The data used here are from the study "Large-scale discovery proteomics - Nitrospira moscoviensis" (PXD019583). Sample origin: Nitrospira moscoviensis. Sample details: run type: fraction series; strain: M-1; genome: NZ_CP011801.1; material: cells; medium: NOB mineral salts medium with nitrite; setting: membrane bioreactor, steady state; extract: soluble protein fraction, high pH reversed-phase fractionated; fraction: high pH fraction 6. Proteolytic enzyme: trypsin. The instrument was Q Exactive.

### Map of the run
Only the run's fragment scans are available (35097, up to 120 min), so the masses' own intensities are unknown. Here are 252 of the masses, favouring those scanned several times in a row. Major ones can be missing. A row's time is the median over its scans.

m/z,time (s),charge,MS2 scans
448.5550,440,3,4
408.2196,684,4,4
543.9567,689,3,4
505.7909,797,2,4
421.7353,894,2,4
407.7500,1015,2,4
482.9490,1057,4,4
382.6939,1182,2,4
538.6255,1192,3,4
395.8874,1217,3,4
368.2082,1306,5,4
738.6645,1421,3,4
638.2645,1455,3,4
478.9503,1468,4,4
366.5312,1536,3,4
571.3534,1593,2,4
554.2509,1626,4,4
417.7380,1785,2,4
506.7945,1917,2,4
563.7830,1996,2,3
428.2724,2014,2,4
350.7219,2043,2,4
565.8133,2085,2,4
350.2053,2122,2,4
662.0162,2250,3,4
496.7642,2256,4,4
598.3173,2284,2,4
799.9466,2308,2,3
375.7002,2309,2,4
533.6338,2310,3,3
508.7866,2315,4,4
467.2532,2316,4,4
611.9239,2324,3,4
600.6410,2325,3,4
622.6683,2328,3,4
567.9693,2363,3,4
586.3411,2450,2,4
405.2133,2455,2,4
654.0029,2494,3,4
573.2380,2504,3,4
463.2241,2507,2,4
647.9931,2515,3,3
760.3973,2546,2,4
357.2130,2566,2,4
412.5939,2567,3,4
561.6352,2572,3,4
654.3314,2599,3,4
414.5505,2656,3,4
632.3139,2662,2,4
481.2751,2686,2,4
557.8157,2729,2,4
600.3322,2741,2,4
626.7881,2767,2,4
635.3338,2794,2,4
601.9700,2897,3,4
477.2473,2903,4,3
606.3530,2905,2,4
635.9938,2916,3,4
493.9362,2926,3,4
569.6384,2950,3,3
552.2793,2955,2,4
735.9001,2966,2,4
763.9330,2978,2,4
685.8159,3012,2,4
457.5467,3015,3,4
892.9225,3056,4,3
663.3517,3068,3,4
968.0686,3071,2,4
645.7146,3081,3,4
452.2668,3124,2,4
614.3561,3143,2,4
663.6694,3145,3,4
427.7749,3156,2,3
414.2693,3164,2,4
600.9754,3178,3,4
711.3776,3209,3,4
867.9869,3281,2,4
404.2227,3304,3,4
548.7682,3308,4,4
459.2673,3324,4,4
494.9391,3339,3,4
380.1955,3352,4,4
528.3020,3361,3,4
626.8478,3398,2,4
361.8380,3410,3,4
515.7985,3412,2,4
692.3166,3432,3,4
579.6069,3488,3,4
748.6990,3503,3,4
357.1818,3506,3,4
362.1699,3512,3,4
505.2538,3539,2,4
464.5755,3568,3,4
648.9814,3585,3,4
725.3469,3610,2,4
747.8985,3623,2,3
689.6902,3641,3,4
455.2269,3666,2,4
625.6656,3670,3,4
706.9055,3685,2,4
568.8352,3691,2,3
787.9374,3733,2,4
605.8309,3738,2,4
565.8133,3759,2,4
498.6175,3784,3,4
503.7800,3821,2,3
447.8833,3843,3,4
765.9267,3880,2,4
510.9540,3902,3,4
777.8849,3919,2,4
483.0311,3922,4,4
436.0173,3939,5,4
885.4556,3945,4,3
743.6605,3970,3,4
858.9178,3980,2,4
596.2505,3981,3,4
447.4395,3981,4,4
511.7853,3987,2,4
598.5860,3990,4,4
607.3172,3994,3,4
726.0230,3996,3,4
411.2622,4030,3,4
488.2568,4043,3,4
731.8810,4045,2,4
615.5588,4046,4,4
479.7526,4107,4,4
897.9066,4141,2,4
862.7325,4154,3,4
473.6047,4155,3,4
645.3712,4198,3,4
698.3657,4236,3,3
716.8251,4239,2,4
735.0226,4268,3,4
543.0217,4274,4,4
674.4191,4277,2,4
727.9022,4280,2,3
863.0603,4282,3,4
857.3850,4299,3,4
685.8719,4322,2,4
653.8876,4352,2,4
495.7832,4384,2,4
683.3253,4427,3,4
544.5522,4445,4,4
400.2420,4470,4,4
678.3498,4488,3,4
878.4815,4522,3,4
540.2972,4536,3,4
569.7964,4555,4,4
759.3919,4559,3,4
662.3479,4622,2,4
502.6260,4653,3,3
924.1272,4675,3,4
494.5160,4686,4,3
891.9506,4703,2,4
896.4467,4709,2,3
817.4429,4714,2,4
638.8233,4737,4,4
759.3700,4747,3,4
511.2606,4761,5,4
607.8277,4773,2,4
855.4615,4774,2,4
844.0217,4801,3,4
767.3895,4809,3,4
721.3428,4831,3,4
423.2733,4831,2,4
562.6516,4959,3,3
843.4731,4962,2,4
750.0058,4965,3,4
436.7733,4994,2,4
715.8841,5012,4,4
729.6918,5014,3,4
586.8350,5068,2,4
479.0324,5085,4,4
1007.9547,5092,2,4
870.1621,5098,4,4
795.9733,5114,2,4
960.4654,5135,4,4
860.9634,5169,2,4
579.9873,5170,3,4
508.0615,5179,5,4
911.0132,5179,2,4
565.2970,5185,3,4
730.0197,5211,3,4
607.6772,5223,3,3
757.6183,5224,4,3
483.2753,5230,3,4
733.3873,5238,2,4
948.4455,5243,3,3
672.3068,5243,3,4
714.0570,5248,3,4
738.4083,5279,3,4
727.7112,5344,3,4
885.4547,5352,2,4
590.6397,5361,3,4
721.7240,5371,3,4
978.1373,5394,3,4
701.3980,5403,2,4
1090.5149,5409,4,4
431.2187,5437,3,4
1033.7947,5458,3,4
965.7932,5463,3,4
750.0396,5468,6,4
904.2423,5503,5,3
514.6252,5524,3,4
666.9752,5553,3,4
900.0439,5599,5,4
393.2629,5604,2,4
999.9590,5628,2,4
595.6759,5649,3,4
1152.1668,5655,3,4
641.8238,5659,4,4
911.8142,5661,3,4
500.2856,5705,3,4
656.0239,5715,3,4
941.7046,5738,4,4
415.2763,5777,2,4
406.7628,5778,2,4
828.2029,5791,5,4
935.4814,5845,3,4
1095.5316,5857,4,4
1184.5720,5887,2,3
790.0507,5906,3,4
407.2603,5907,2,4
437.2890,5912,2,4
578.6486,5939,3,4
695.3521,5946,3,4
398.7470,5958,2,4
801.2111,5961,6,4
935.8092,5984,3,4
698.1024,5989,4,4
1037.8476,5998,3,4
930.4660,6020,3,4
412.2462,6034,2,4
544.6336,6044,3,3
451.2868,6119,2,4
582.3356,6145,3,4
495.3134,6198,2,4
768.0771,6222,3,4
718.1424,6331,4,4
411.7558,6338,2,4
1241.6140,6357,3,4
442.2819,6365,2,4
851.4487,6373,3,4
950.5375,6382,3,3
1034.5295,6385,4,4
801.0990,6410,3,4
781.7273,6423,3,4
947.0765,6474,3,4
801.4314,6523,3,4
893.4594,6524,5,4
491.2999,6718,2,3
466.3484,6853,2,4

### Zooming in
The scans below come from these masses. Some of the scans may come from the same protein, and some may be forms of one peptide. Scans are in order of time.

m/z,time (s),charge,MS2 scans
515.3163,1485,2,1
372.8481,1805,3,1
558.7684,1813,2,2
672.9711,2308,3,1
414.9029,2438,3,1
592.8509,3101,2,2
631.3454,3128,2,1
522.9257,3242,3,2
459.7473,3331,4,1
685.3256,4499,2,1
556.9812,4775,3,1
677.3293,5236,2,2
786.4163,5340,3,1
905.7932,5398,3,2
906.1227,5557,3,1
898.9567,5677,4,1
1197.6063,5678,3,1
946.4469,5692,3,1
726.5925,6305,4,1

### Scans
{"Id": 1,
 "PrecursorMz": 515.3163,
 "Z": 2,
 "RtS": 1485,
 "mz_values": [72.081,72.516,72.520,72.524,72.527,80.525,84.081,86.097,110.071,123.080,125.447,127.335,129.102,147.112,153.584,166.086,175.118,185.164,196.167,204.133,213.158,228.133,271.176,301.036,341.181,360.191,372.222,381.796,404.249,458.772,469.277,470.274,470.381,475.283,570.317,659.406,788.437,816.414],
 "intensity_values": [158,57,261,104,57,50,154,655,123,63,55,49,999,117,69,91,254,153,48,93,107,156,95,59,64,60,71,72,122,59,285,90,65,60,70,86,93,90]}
Labelled peaks:
  147.112 y1 +K
  204.133 y2 +G
  404.249 y4 +SI
  475.283 y5 +A
  659.406 y7 +AL
  788.437 y8 +E
  458.772 y9 2+ +K
  129.102 y1-H2O
  84.081 imm K-NH3
  86.097 imm L/I
Candidate sequences: {"LKEALASIGK": 0.99}

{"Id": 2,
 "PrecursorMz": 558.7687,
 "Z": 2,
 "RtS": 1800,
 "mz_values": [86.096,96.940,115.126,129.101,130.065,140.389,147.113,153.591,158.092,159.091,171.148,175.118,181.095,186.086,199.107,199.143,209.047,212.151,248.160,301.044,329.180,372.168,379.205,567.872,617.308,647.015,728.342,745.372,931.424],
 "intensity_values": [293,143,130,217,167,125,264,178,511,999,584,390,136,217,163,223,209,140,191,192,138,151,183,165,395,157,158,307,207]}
Labelled peaks:
  175.118 y1 +R
  379.205 y3 +FG
  617.308 y5 +TH
  745.372 y6 +Q
  186.086 b2 +NA
  372.168 b3 +W
  728.342 y6-NH3
  158.092 a2
  159.091 imm W
Candidate sequences: {"NAWQTHFGR": 0.99}

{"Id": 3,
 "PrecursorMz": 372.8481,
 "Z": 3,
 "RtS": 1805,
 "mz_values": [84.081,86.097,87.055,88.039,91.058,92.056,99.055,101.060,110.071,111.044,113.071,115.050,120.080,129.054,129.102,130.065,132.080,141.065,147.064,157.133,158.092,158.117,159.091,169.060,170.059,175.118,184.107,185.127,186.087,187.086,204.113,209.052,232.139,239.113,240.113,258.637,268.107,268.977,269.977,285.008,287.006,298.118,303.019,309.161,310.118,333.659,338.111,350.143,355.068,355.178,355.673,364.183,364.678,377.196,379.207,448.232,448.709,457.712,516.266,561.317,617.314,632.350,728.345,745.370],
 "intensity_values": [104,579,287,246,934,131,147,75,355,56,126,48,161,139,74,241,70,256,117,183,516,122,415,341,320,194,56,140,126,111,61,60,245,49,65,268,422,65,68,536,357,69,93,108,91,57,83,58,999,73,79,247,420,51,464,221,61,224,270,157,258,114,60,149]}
Same neutral mass as scan 2, at another charge and at about the same time. The peaks in common include that scan's b2, y1, y3, y5 and y6.
Labelled peaks:
  175.118 y1 +R
  232.139 y2 +G
  379.207 y3 +F
  516.266 y4 +H
  258.637 y4 2+
  617.314 y5 +T
  309.161 y5 2+
  745.370 y6 +Q
  186.087 b2 +NA
  728.345 y6-NH3
  364.183 y6-H2O 2+
  364.678 y6-NH3 2+
  457.712 y7-NH3 2+
  169.060 b2-NH3
  87.055 a1
  158.092 a2
  110.071 imm H
  120.080 imm F
  159.091 imm W
Candidate sequences: {"NAWQTHFGR": 0.99}
Likely interfering peptide: LAIAMAR/2 at m/z 373.22, with b2 185.127, y3 377.196, y4 448.232, y5 561.317, y6 632.350

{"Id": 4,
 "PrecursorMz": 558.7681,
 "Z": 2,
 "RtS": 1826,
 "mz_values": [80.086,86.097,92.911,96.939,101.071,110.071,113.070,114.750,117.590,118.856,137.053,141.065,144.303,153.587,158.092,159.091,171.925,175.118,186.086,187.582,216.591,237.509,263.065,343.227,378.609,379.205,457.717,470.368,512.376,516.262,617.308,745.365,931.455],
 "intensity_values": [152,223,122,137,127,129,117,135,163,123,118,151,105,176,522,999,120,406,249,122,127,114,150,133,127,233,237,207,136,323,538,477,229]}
Same neutral mass as scan 3, at another charge and at about the same time. Shared peaks include scan 3's b2, y1, y3, y4, y5 and y6.
Labelled peaks:
  175.118 y1 +R
  379.205 y3 +FG
  516.262 y4 +H
  617.308 y5 +T
  745.365 y6 +Q
  931.455 y7 +W
  186.086 b2 +NA
  457.717 y7-NH3 2+
  158.092 a2
  101.071 imm Q
  110.071 imm H
  159.091 imm W
Candidate sequences: {"NAWQTHFGR": 0.99}

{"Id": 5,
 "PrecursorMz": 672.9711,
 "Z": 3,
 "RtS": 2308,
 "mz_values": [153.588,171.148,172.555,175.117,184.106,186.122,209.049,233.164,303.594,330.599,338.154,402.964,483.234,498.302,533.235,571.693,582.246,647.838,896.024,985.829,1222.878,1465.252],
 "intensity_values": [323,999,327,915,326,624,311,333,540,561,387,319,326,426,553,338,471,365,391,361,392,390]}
Labelled peaks: -
Candidate sequences: none found

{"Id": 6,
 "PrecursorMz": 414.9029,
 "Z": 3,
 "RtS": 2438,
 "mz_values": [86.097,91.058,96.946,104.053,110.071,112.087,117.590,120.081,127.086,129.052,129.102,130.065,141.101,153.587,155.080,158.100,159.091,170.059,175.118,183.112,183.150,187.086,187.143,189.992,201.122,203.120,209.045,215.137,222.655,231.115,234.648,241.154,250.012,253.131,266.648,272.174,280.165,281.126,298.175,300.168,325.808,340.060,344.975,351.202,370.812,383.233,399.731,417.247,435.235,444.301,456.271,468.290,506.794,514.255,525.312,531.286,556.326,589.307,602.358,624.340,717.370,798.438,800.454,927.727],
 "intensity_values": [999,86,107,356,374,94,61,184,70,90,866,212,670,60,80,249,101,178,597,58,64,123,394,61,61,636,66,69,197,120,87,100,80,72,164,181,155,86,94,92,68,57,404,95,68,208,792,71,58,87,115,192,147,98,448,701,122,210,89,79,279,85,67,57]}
Labelled peaks:
  175.118 y1 +R
  444.301 y3 +IR
  222.655 y3 2+
  280.165 y4 2+ +D
  351.202 y6 2+ +AA
  798.438 y7 +P
  399.731 y7 2+
  456.271 y8 2+ +L
  506.794 y9 2+ +T
  556.326 y10 2+ +V
  231.115 b2 +MV
  203.120 a2
  624.340 int. PAADIR
  86.097 imm L/I
  104.053 imm M
  112.087 imm R-NH3
Candidate sequences: {"MVTLPAADIRR": 0.99}

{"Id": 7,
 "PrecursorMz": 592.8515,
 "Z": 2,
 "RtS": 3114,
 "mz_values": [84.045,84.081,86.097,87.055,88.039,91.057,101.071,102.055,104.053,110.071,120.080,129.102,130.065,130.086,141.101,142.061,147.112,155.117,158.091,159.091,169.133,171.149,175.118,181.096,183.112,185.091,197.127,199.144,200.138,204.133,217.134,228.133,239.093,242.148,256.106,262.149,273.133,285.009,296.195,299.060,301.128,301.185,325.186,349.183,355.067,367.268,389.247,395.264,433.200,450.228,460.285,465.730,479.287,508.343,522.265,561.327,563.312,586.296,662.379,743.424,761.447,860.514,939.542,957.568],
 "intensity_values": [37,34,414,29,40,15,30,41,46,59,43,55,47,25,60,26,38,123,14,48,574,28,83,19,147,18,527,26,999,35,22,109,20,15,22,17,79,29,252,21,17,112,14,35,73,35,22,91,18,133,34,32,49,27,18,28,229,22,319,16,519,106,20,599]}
Labelled peaks:
  175.118 y1 +R
  262.149 y2 +S
  349.183 y3 +S
  450.228 y4 +T
  563.312 y5 +L
  662.379 y6 +V
  761.447 y7 +V
  860.514 y8 +V
  957.568 y9 +P
  479.287 y9 2+
  228.133 b2 +NI
  325.186 b3 +P
  158.091 y1-NH3
  433.200 y4-NH3
  87.055 a1
  200.138 a2
  169.133 int. PV-CO
  171.149 int. VV-CO
  197.127 int. PV
  199.144 int. VV
  296.195 int. PVV
  395.264 int. PVVV
  508.343 int. PVVVL
  86.097 imm L/I
Candidate sequences: {"NIPVVVLTSSR": 0.99}

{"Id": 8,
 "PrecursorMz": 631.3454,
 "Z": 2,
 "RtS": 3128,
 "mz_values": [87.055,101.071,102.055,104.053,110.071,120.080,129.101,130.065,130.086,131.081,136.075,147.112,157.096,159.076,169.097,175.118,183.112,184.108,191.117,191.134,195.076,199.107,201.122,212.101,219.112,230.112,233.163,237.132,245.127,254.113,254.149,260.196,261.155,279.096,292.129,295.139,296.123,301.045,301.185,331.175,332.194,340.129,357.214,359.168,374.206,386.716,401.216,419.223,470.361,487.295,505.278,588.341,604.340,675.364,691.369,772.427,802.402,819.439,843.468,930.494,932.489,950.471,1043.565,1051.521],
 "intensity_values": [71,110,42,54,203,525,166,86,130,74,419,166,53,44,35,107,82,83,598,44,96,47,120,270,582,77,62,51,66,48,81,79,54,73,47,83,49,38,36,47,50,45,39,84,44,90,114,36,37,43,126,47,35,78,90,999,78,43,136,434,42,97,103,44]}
Labelled peaks:
  175.118 y1 +R
  487.295 y4 +LAQ
  588.341 y5 +T
  772.427 y7 +PS
  386.716 y7 2+
  843.468 y8 +A
  930.494 y9 +S
  219.112 b2 +AF
  332.194 b3 +L
  419.223 b4 +S
  401.216 b4-H2O
  191.117 a2
  131.081 int. SA-CO
  159.076 int. SA
  169.097 int. AP
  183.112 int. LS-H2O
  201.122 int. LS
  233.163 int. FL-CO
  261.155 int. FL
  101.071 imm Q
  120.080 imm F
Candidate sequences: {"AFLSAPSTLAQR": 0.99}
Likely interfering peptide: NPTMQSVMNLK/2 at m/z 631.81, with y1 147.112, b2 212.101, y2 260.196, y4 505.278, y5 604.340, y7 819.439, y8 950.471, y9 1051.521

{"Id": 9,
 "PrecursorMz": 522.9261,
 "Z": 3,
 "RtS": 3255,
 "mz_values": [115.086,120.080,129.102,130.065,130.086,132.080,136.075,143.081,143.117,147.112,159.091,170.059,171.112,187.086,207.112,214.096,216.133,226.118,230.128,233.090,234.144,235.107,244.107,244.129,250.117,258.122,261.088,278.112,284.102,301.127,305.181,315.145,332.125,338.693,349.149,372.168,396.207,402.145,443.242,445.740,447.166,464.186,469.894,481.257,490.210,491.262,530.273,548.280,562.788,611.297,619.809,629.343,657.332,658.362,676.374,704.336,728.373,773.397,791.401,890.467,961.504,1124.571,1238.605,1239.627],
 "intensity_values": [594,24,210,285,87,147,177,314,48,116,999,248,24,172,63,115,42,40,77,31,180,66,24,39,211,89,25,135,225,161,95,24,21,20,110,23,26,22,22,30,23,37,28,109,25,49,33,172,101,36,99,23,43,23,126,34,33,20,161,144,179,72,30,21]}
Labelled peaks:
  147.112 y1 +K
  234.144 y2 +S
  305.181 y3 +A
  491.262 y4 +W
  548.280 y5 +G
  676.374 y6 +K
  338.693 y6 2+
  791.401 y7 +D
  396.207 y7 2+
  890.467 y8 +V
  445.740 y8 2+
  961.504 y9 +A
  481.257 y9 2+
  1124.571 y10 +Y
  562.788 y10 2+
  1238.605 y11 +N
  619.809 y11 2+
  143.081 b2 +AA
  129.102 y1-H2O
  130.086 y1-NH3
  216.133 y2-H2O
  530.273 y5-H2O
  658.362 y6-H2O
  773.397 y7-H2O
  611.297 y11-NH3 2+
  704.336 y12-NH3 2+
  115.086 a2
  143.117 int. AV-CO
  171.112 int. AV
  207.112 int. YA-CO
  230.128 int. AW-CO
  235.107 int. YA
  244.107 int. GW
  244.129 int. DK
  250.117 int. NY-CO
  258.122 int. AW
  278.112 int. NY
  301.127 int. WN
  315.145 int. GWA
  349.149 int. NYA
  372.168 int. AWN
  136.075 imm Y
  159.091 imm W
Candidate sequences: {"AAWNYAVDKGWASK": 0.99}

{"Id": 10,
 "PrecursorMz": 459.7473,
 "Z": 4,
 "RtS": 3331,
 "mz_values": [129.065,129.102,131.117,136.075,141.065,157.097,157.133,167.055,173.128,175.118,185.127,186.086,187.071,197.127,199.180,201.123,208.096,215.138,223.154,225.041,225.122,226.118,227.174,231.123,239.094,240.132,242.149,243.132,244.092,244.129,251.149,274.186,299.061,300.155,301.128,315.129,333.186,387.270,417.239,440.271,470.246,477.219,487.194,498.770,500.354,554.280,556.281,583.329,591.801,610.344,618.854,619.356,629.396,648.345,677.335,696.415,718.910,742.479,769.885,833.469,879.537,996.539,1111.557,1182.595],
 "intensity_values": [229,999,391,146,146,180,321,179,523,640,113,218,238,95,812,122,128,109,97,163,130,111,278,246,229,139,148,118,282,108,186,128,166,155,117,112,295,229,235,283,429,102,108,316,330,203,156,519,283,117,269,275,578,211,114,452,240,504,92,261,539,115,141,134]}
Labelled peaks:
  175.118 y1 +R
  333.186 y3 +SA
  470.246 y4 +H
  583.329 y5 +L
  696.415 y6 +L
  833.469 y7 +H
  417.239 y7 2+
  996.539 y8 +Y
  498.770 y8 2+
  1111.557 y9 +D
  556.281 y9 2+
  1182.595 y10 +A
  591.801 y10 2+
  648.345 y11 2+ +L
  769.885 y14 2+ +GGE
  227.174 b2 +IL
  199.180 a2
  186.086 int. AGG
  244.092 int. GGE
  300.155 int. GEL
  315.129 int. AGGE
  487.194 int. ADYH
  136.075 imm Y
Candidate sequences: {"ILAGGELADYHLLHSAR": 0.99}
Likely interfering peptide: LQGVSINDKHIEIIVR/4 at m/z 459.27, with b2 242.149, y2 274.186, y3 387.270, y4 500.354, y5 629.396, y6 742.479, y7 879.537

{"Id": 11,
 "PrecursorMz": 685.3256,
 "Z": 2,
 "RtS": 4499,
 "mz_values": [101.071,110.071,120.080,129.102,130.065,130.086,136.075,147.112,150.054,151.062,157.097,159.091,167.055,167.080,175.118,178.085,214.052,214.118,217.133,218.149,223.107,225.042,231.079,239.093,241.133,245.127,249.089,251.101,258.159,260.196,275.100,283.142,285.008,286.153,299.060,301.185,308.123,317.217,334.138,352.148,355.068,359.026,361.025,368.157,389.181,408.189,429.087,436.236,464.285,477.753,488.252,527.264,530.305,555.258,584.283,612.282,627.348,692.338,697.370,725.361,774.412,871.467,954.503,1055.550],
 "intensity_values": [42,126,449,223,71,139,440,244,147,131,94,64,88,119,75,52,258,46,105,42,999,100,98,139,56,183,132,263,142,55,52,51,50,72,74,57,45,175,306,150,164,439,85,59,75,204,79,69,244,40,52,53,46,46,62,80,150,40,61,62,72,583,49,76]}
Labelled peaks:
  147.112 y1 +K
  260.196 y2 +L
  317.217 y3 +G
  464.285 y4 +F
  627.348 y5 +Y
  774.412 y6 +F
  871.467 y7 +P
  436.236 y7 2+
  251.101 b2 +SY
  352.148 b3 +T
  129.102 y1-H2O
  130.086 y1-NH3
  954.503 y8-CH4SO
  1055.550 y9-CH4SO
  334.138 b3-H2O
  223.107 a2
  217.133 int. PF-CO
  231.079 int. TM(+15.99)-H2O
  245.127 int. PF
  249.089 int. TM(+15.99)
  368.157 int. YFG
  408.189 int. PFY
  555.258 int. PFYF
  612.282 int. PFYFG
  725.361 int. PFYFGL
  120.080 imm F
  136.075 imm Y
Candidate sequences: {"SYTM(+15.99)PFYFGLK": 0.99}

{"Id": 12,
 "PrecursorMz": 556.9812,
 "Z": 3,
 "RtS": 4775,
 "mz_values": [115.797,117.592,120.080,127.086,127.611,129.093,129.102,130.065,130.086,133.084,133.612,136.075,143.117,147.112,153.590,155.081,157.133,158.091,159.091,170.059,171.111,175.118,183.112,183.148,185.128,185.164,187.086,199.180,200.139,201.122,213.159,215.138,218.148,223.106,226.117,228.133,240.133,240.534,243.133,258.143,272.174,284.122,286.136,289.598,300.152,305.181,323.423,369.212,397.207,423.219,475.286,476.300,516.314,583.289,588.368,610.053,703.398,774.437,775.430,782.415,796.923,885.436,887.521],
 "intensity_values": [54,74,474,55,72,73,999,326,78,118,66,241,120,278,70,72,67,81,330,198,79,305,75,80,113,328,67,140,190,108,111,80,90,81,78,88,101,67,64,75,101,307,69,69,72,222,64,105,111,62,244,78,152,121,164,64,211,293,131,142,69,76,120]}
Labelled peaks:
  147.112 y1 +K
  218.148 y2 +A
  305.181 y3 +S
  475.286 y5 +GL
  588.368 y6 +L
  703.398 y7 +D
  774.437 y8 +A
  887.521 y9 +L
  200.139 b2 +AK
  782.415 b7
  129.102 y1-H2O
  130.086 y1-NH3
  201.122 y2-NH3
  183.112 b2-NH3
  240.133 int. GLS-H2O
  258.143 int. GLS
  284.122 int. PGE
  300.152 int. GEI
  397.207 int. PGEI
  583.289 int. PGEIW
  159.091 imm W
Candidate sequences: {"AKPGEIWLADLGLSAK": 0.99}

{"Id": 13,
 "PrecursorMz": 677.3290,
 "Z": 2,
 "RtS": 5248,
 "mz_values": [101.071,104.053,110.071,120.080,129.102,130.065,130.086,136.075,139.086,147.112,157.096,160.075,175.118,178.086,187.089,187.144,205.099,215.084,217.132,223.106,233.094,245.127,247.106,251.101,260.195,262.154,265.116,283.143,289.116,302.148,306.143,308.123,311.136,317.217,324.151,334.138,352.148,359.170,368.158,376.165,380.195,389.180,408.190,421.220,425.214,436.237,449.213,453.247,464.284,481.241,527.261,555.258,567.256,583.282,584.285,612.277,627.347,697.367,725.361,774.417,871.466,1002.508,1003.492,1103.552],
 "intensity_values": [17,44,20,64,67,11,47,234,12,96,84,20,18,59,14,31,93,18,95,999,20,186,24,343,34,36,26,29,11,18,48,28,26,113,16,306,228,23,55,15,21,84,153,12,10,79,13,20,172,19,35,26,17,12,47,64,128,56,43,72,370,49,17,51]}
Compared with scan 11, this peptide measures about 15.99 Da lighter. Recurring here: that scan's y1, y2, y3, y4, y5, y6, y7 and y7 2+.
Labelled peaks:
  147.112 y1 +K
  260.195 y2 +L
  317.217 y3 +G
  464.284 y4 +F
  627.347 y5 +Y
  774.417 y6 +F
  871.466 y7 +P
  436.237 y7 2+
  1002.508 y8 +M
  1103.552 y9 +T
  251.101 b2 +SY
  352.148 b3 +T
  129.102 y1-H2O
  130.086 y1-NH3
  233.094 b2-H2O
  334.138 b3-H2O
  223.106 a2
  324.151 a3
  217.132 int. PF-CO
  245.127 int. PF
  247.106 int. YT-H2O
  265.116 int. YT
  283.143 int. FY-CO
  311.136 int. FY
  368.158 int. YFG
  376.165 int. MPF
  408.190 int. PFY
  481.241 int. YFGL
  555.258 int. PFYF
  612.277 int. PFYFG
  725.361 int. PFYFGL
  104.053 imm M
  120.080 imm F
  136.075 imm Y
Candidate sequences: {"SYTMPFYFGLK": 0.99}

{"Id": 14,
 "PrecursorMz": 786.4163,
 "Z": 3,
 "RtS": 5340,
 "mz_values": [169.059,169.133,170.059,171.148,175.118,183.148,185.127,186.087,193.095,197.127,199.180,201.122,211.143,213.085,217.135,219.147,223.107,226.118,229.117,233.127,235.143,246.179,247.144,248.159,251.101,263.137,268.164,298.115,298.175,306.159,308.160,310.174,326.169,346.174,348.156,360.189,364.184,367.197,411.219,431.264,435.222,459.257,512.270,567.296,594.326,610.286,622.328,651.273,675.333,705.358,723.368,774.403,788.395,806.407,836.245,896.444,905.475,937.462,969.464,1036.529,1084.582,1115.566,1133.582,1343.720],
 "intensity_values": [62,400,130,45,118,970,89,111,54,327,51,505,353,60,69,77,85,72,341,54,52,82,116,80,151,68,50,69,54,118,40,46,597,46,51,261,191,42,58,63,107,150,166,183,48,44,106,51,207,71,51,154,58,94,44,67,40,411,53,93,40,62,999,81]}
Labelled peaks:
  248.159 y2 +TK
  1084.582 y10
  905.475 y19 2+
  251.101 b2 +SY
  364.184 b3 +L
  435.222 b4 +A
  346.174 b3-H2O
  223.107 a2
Candidate sequences: {"SYLAIPVTSAGGGVLGHLAVMDTK": 0.90}
Likely interfering peptide: DLPIPVYVYTTYK/2 at m/z 786.42, with b2 229.117, y2 310.174, b3 326.169, y3 411.219, y4 512.270, y5 675.333, y6 774.403, y7 937.462, y8 1036.529, y9 1133.582, y11 1343.720

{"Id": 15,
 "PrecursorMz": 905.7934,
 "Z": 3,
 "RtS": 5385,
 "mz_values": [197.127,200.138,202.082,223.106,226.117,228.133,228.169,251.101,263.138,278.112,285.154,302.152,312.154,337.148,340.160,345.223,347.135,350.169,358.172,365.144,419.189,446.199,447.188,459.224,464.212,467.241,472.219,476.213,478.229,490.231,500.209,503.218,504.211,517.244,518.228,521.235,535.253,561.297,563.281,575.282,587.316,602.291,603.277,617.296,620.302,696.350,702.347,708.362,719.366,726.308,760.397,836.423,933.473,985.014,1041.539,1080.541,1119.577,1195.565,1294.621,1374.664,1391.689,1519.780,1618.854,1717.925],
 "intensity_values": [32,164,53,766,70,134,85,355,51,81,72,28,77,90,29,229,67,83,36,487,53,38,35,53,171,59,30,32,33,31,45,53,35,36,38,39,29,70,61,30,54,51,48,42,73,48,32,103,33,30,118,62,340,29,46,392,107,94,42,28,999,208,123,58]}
Labelled peaks:
  345.223 y3 +AVR
  561.297 y5 +TD
  708.362 y6 +F
  836.423 y7 +Q
  933.473 y8 +P
  467.241 y8 2+
  1080.541 y9 +F
  1195.565 y10 +D
  1294.621 y11 +V
  1391.689 y12 +P
  696.350 y12 2+
  1519.780 y13 +K
  760.397 y13 2+
  1618.854 y14 +V
  1717.925 y15 +V
  1041.539 y18 2+ +NSY
  1119.577 y20 2+ +GV
  251.101 b2 +SY
  365.144 b3 +N
  478.229 b4 +L
  535.253 b5 +G
  1374.664 y12-NH3
  347.135 b3-H2O
  517.244 b5-H2O
  518.228 b5-NH3
  617.296 b6-NH3
  223.106 a2
  337.148 a3
  197.127 int. PV
  200.138 int. NL-CO
  202.082 int. NS
  226.117 int. PQ
  228.133 int. NL
  228.169 int. VK
  263.138 int. YV
  278.112 int. YN
  285.154 int. NLG
  312.154 int. PVD
  350.169 int. SYV
  358.172 int. GVNS
  459.224 int. PVDF
  464.212 int. VNSY
Candidate sequences: {"SYNLGVNSYVVKPVDFPQFTDAVR": 0.99}

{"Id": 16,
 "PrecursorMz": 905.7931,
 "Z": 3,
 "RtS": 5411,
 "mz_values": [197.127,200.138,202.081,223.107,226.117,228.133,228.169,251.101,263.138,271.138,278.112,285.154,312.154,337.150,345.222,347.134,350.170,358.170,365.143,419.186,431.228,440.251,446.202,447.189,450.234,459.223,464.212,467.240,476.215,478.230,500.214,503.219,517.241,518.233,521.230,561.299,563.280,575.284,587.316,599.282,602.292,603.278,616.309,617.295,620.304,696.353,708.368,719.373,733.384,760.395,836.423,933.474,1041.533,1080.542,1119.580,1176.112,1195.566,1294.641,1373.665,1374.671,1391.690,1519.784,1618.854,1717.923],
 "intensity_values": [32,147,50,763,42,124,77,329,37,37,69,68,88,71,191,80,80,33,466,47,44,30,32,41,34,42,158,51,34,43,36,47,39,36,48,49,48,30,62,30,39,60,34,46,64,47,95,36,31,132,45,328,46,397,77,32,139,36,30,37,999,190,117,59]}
Same precursor as scan 15 and at about the same time. Shared peaks include that scan's y12, y12 2+, y13, y13 2+, y14, y15, y18 2+ and y20 2+.
Labelled peaks:
  345.222 y3 +AVR
  561.299 y5 +TD
  708.368 y6 +F
  836.423 y7 +Q
  933.474 y8 +P
  467.240 y8 2+
  1080.542 y9 +F
  1195.566 y10 +D
  1294.641 y11 +V
  1391.690 y12 +P
  696.353 y12 2+
  1519.784 y13 +K
  760.395 y13 2+
  1618.854 y14 +V
  1717.923 y15 +V
  1041.533 y18 2+ +NSY
  1119.580 y20 2+ +GV
  1176.112 y21 2+ +L
  251.101 b2 +SY
  365.143 b3 +N
  478.230 b4 +L
  1373.665 y12-H2O
  1374.671 y12-NH3
  347.134 b3-H2O
  517.241 b5-H2O
  616.309 b6-H2O
  617.295 b6-NH3
  223.107 a2
  337.150 a3
  450.234 a4
  197.127 int. PV
  200.138 int. NL-CO
  202.081 int. NS
  226.117 int. PQ
  228.133 int. NL
  228.169 int. VK
  263.138 int. YV
  271.138 int. GVN
  278.112 int. YN
  285.154 int. NLG
  312.154 int. PVD
  350.170 int. SYV
  358.170 int. GVNS
  440.251 int. KPVD
  459.223 int. PVDF
  464.212 int. VNSY
Candidate sequences: {"SYNLGVNSYVVKPVDFPQFTDAVR": 0.99}

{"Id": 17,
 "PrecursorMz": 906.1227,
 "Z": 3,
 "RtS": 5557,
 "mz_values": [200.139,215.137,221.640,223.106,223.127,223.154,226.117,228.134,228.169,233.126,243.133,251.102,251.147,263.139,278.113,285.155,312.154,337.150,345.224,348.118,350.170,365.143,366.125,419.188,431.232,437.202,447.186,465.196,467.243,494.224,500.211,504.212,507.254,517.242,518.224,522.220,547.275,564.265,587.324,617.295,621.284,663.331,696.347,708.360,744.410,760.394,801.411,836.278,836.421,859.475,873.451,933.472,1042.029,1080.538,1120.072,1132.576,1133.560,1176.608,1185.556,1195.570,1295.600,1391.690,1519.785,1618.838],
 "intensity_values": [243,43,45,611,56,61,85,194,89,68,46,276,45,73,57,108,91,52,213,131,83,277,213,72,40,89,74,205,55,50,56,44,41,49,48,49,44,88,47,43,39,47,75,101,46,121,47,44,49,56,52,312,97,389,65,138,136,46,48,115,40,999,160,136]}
Compared with scan 15, the neutral mass is about 0.99 Da heavier. Shared peaks include scan 15's y8 2+, y9, y10, y12, y12 2+, y13, y13 2+ and y14. Shifted by that mass, divided by the ion's charge: scan 15's y18 2+ to 1042.029, y20 2+ to 1120.072.
Labelled peaks:
  345.224 y3 +AVR
  708.360 y6 +FTD
  836.421 y7 +Q
  933.472 y8 +P
  467.243 y8 2+
  1080.538 y9 +F
  1195.570 y10 +D
  1391.690 y12 +PV
  696.347 y12 2+
  1519.785 y13 +K
  760.394 y13 2+
  1618.838 y14 +V
  859.475 y15 2+ +V
  1042.029 y18 2+ +N(+0.98)SY
  1120.072 y20 2+ +GV
  1176.608 y21 2+ +L
  251.102 b2 +SY
  365.143 b3 +N
  663.331 b12 2+
  801.411 y14-NH3 2+
  348.118 b3-NH3
  517.242 b5-H2O
  518.224 b5-NH3
  617.295 b6-NH3
  223.106 a2
  337.150 a3
  200.139 int. NL-CO
  226.117 int. PQ
  228.134 int. NL
  228.169 int. VK
  263.139 int. YV
  278.113 int. YN
  285.155 int. NLG
  312.154 int. PVD
  350.170 int. SYV
  366.125 int. N(+0.98)SY
  465.196 int. VN(+0.98)SY
Candidate sequences: {"SYNLGVN(+0.98)SYVVKPVDFPQFTDAVR": 0.95}

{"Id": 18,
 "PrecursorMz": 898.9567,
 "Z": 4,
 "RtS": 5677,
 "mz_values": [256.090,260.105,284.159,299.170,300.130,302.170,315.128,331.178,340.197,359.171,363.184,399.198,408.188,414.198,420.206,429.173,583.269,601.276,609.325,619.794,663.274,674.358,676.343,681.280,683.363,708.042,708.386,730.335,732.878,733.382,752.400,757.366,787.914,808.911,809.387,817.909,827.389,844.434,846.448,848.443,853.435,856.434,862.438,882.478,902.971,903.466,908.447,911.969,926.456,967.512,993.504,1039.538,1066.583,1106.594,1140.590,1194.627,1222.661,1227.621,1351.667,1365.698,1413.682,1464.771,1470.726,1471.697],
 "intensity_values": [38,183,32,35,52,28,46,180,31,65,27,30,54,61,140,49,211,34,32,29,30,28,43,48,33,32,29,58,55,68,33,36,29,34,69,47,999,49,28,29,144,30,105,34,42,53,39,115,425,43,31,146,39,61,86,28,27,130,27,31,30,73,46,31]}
Labelled peaks:
  363.184 y3 +SEK
  420.206 y4 +G
  583.269 y5 +Y
  730.335 y6 +F
  827.389 y7 +P
  414.198 y7 2+
  926.456 y8 +V
  1039.538 y9 +I
  1140.590 y10 +T
  1227.621 y11 +S
  1413.682 y13 +GE
  1470.726 y14 +G
  260.105 b3 +MAG
  359.171 b4 +V
  601.276 b7 +GGQ
  757.366 b9 +GV
  856.434 b10 +V
  619.794 b14 2+
  1351.667 b15 +I
  676.343 b15 2+
  1464.771 b16 +L
  732.878 b16 2+
  862.438 b19 2+ +STA
  911.969 b20 2+ +V
  809.387 y7-H2O
  908.447 y8-H2O
  817.909 b18-H2O 2+
  853.435 b19-H2O 2+
  902.971 b20-H2O 2+
  903.466 b20-NH3 2+
  331.178 a4
  284.159 int. LST-H2O
  299.170 int. INA
  300.130 int. GGQG
  302.170 int. LST
  315.128 int. AGGE
  408.188 int. PFY
  681.280 int. PFYGSE
  733.382 b16 2+ isotope
Candidate sequences: {"MAGVGGQGVVTGSHILSTAVINAGGESTIVPFYGSEK as its M+2 isotope": 0.95}

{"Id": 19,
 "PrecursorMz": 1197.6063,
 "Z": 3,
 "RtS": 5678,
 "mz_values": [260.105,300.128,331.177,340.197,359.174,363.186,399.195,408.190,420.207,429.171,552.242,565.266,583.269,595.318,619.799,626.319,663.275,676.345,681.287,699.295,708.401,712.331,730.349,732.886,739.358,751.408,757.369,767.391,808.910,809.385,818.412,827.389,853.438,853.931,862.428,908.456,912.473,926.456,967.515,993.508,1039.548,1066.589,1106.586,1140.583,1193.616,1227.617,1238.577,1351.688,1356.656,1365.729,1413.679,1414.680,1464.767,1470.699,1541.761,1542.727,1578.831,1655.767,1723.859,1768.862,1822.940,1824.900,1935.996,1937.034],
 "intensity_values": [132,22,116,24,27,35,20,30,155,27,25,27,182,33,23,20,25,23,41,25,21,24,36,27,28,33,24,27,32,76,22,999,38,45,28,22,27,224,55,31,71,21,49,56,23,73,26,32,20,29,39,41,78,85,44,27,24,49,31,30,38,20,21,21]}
Labelled peaks:
  363.186 y3 +SEK
  420.207 y4 +G
  583.269 y5 +Y
  730.349 y6 +F
  827.389 y7 +P
  926.456 y8 +V
  1039.548 y9 +I
  1140.583 y10 +T
  1227.617 y11 +S
  1356.656 y12 +E
  1413.679 y13 +G
  1470.699 y14 +G
  1541.761 y15 +A
  1655.767 y16 +N
  1768.862 y17 +I
  260.105 b3 +MAG
  359.174 b4 +V
  757.369 b9
  1238.577 b14
  619.799 b14 2+
  1351.688 b15 +I
  676.345 b15 2+
  1464.767 b16 +L
  732.886 b16 2+
  1723.859 b19 +STA
  862.428 b19 2+
  1822.940 b20 +V
  1935.996 b21 +I
  565.266 y5-H2O
  712.331 y6-H2O
  809.385 y7-H2O
  908.456 y8-H2O
  739.358 b9-H2O
  767.391 b17-H2O 2+
  818.412 b18-NH3 2+
  853.438 b19-H2O 2+
  853.931 b19-NH3 2+
  331.177 a4
  300.128 int. GGQG
  408.190 int. PFY
  552.242 int. PFYGS
  681.287 int. PFYGSE
  1414.680 y13 isotope
Candidate sequences: {"MAGVGGQGVVTGSHILSTAVINAGGESTIVPFYGSEK": 0.99}

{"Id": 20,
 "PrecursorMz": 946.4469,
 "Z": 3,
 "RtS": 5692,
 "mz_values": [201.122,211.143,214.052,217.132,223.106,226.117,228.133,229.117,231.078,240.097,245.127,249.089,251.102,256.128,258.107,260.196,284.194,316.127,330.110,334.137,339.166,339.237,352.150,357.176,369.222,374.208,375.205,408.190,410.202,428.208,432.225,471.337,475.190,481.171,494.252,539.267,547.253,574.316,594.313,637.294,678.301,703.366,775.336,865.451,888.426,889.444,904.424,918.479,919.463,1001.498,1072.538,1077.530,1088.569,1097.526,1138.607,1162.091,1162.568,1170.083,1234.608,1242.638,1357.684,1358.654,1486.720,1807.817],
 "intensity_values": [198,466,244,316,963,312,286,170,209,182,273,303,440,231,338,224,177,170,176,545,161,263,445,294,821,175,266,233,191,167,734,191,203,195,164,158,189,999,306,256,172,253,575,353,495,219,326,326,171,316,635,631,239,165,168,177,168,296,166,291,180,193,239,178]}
Compared with scan 11, the neutral mass is about 1467.68 Da heavier. Shared peaks include scan 11's b2 and b3. Shifted by that mass, divided by the ion's charge: scan 11's y7 2+ to 1170.083 (y21 2+ here).
Labelled peaks:
  375.205 y3 +PMK
  432.225 y4 +G
  547.253 y5 +D
  775.336 y7 +NN
  888.426 y8 +I
  1001.498 y9 +L
  1072.538 y10 +A
  1242.638 y12 +GI
  1357.684 y13 +D
  1486.720 y14 +E
  1170.083 y21 2+
  251.102 b2 +SY
  352.150 b3 +T
  1234.608 y22-H2O 2+
  334.137 b3-H2O
  481.171 b4-H2O
  223.106 a2
  357.176 int. DGIA
  408.190 int. PFY
Candidate sequences: {"SYTM(+15.99)PFYFGLKEDGIALINNDGPMK": 0.90}

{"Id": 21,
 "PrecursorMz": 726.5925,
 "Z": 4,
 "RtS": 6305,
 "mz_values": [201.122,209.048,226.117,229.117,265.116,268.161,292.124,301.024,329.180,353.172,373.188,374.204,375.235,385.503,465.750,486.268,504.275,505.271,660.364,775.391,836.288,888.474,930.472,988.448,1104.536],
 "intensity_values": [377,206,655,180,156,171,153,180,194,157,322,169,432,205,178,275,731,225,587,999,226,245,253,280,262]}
Labelled peaks: -
Candidate sequences: unknown

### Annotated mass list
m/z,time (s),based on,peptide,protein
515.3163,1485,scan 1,LKEALASIGK,"Transcriptional regulator, NifA subfamily, Fis Family (A0A0K2GHP8)"
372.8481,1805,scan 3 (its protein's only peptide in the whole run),NAWQTHFGR,DUF4160 domain-containing protein (A0A0K2G9I5) (rests on one peptide)
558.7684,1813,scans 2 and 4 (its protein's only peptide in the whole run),NAWQTHFGR,DUF4160 domain-containing protein (A0A0K2G9I5) (rests on one peptide)
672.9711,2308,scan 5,unknown,-
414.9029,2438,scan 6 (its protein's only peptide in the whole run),MVTLPAADIRR,nadC (rests on one peptide)
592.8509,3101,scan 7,NIPVVVLTSSR,Response regulator receiver protein (A0A0K2GDQ9)
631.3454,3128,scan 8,AFLSAPSTLAQR,RNA polymerase subunit sigma-24 (A0A0K2G7H5)
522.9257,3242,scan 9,AAWNYAVDKGWASK,forC
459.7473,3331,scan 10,ILAGGELADYHLLHSAR,RNA polymerase subunit sigma-24 (A0A0K2G7H5)
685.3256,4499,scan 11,SYTM(+15.99)PFYFGLK,forC
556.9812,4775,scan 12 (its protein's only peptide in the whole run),AKPGEIWLADLGLSAK,Type II toxin-antitoxin system PemK/MazF family toxin (A0A0K2GER0) (rests on one peptide)
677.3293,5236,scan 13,SYTMPFYFGLK,forC
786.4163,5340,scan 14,SYLAIPVTSAGGGVLGHLAVMDTK,"Transcriptional regulator, NifA subfamily, Fis Family (A0A0K2GHP8)"
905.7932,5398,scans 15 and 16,SYNLGVNSYVVKPVDFPQFTDAVR,Response regulator receiver protein (A0A0K2GDQ9)
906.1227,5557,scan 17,SYNLGVN(+0.98)SYVVKPVDFPQFTDAVR,Response regulator receiver protein (A0A0K2GDQ9)
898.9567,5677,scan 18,MAGVGGQGVVTGSHILSTAVINAGGESTIVPFYGSEK as its M+2 isotope,forC
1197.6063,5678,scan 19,MAGVGGQGVVTGSHILSTAVINAGGESTIVPFYGSEK,forC
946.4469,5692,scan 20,SYTM(+15.99)PFYFGLKEDGIALINNDGPMK,forC
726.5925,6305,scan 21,unknown,-

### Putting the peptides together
- Scans 1 and 14: 2 peptides of Transcriptional regulator, NifA subfamily, Fis Family (NITMOv2_4005, A0A0K2GHP8). These scans cover residues 287-310 and 406-415 of its 797 residues.
- Scans 7, 15, 16 and 17: 2 peptides of Response regulator receiver protein (NITMOv2_2679, A0A0K2GDQ9). These scans cover residues 90-100 and 108-131 of its 157 residues.
- Scans 8 and 10: 2 peptides of RNA polymerase subunit sigma-24 (NITMOv2_0454, A0A0K2G7H5). These scans cover residues 152-163 and 361-377 of its 419 residues.
- Scans 9, 11, 13, 18, 19 and 20: 4 peptides of 2-oxoglutarate:ferredoxin oxidoreductase, gamma subunit (forC, A0A0K2G856). These scans cover residues 9-45, 86-110 and 211-224 of its 239 residues.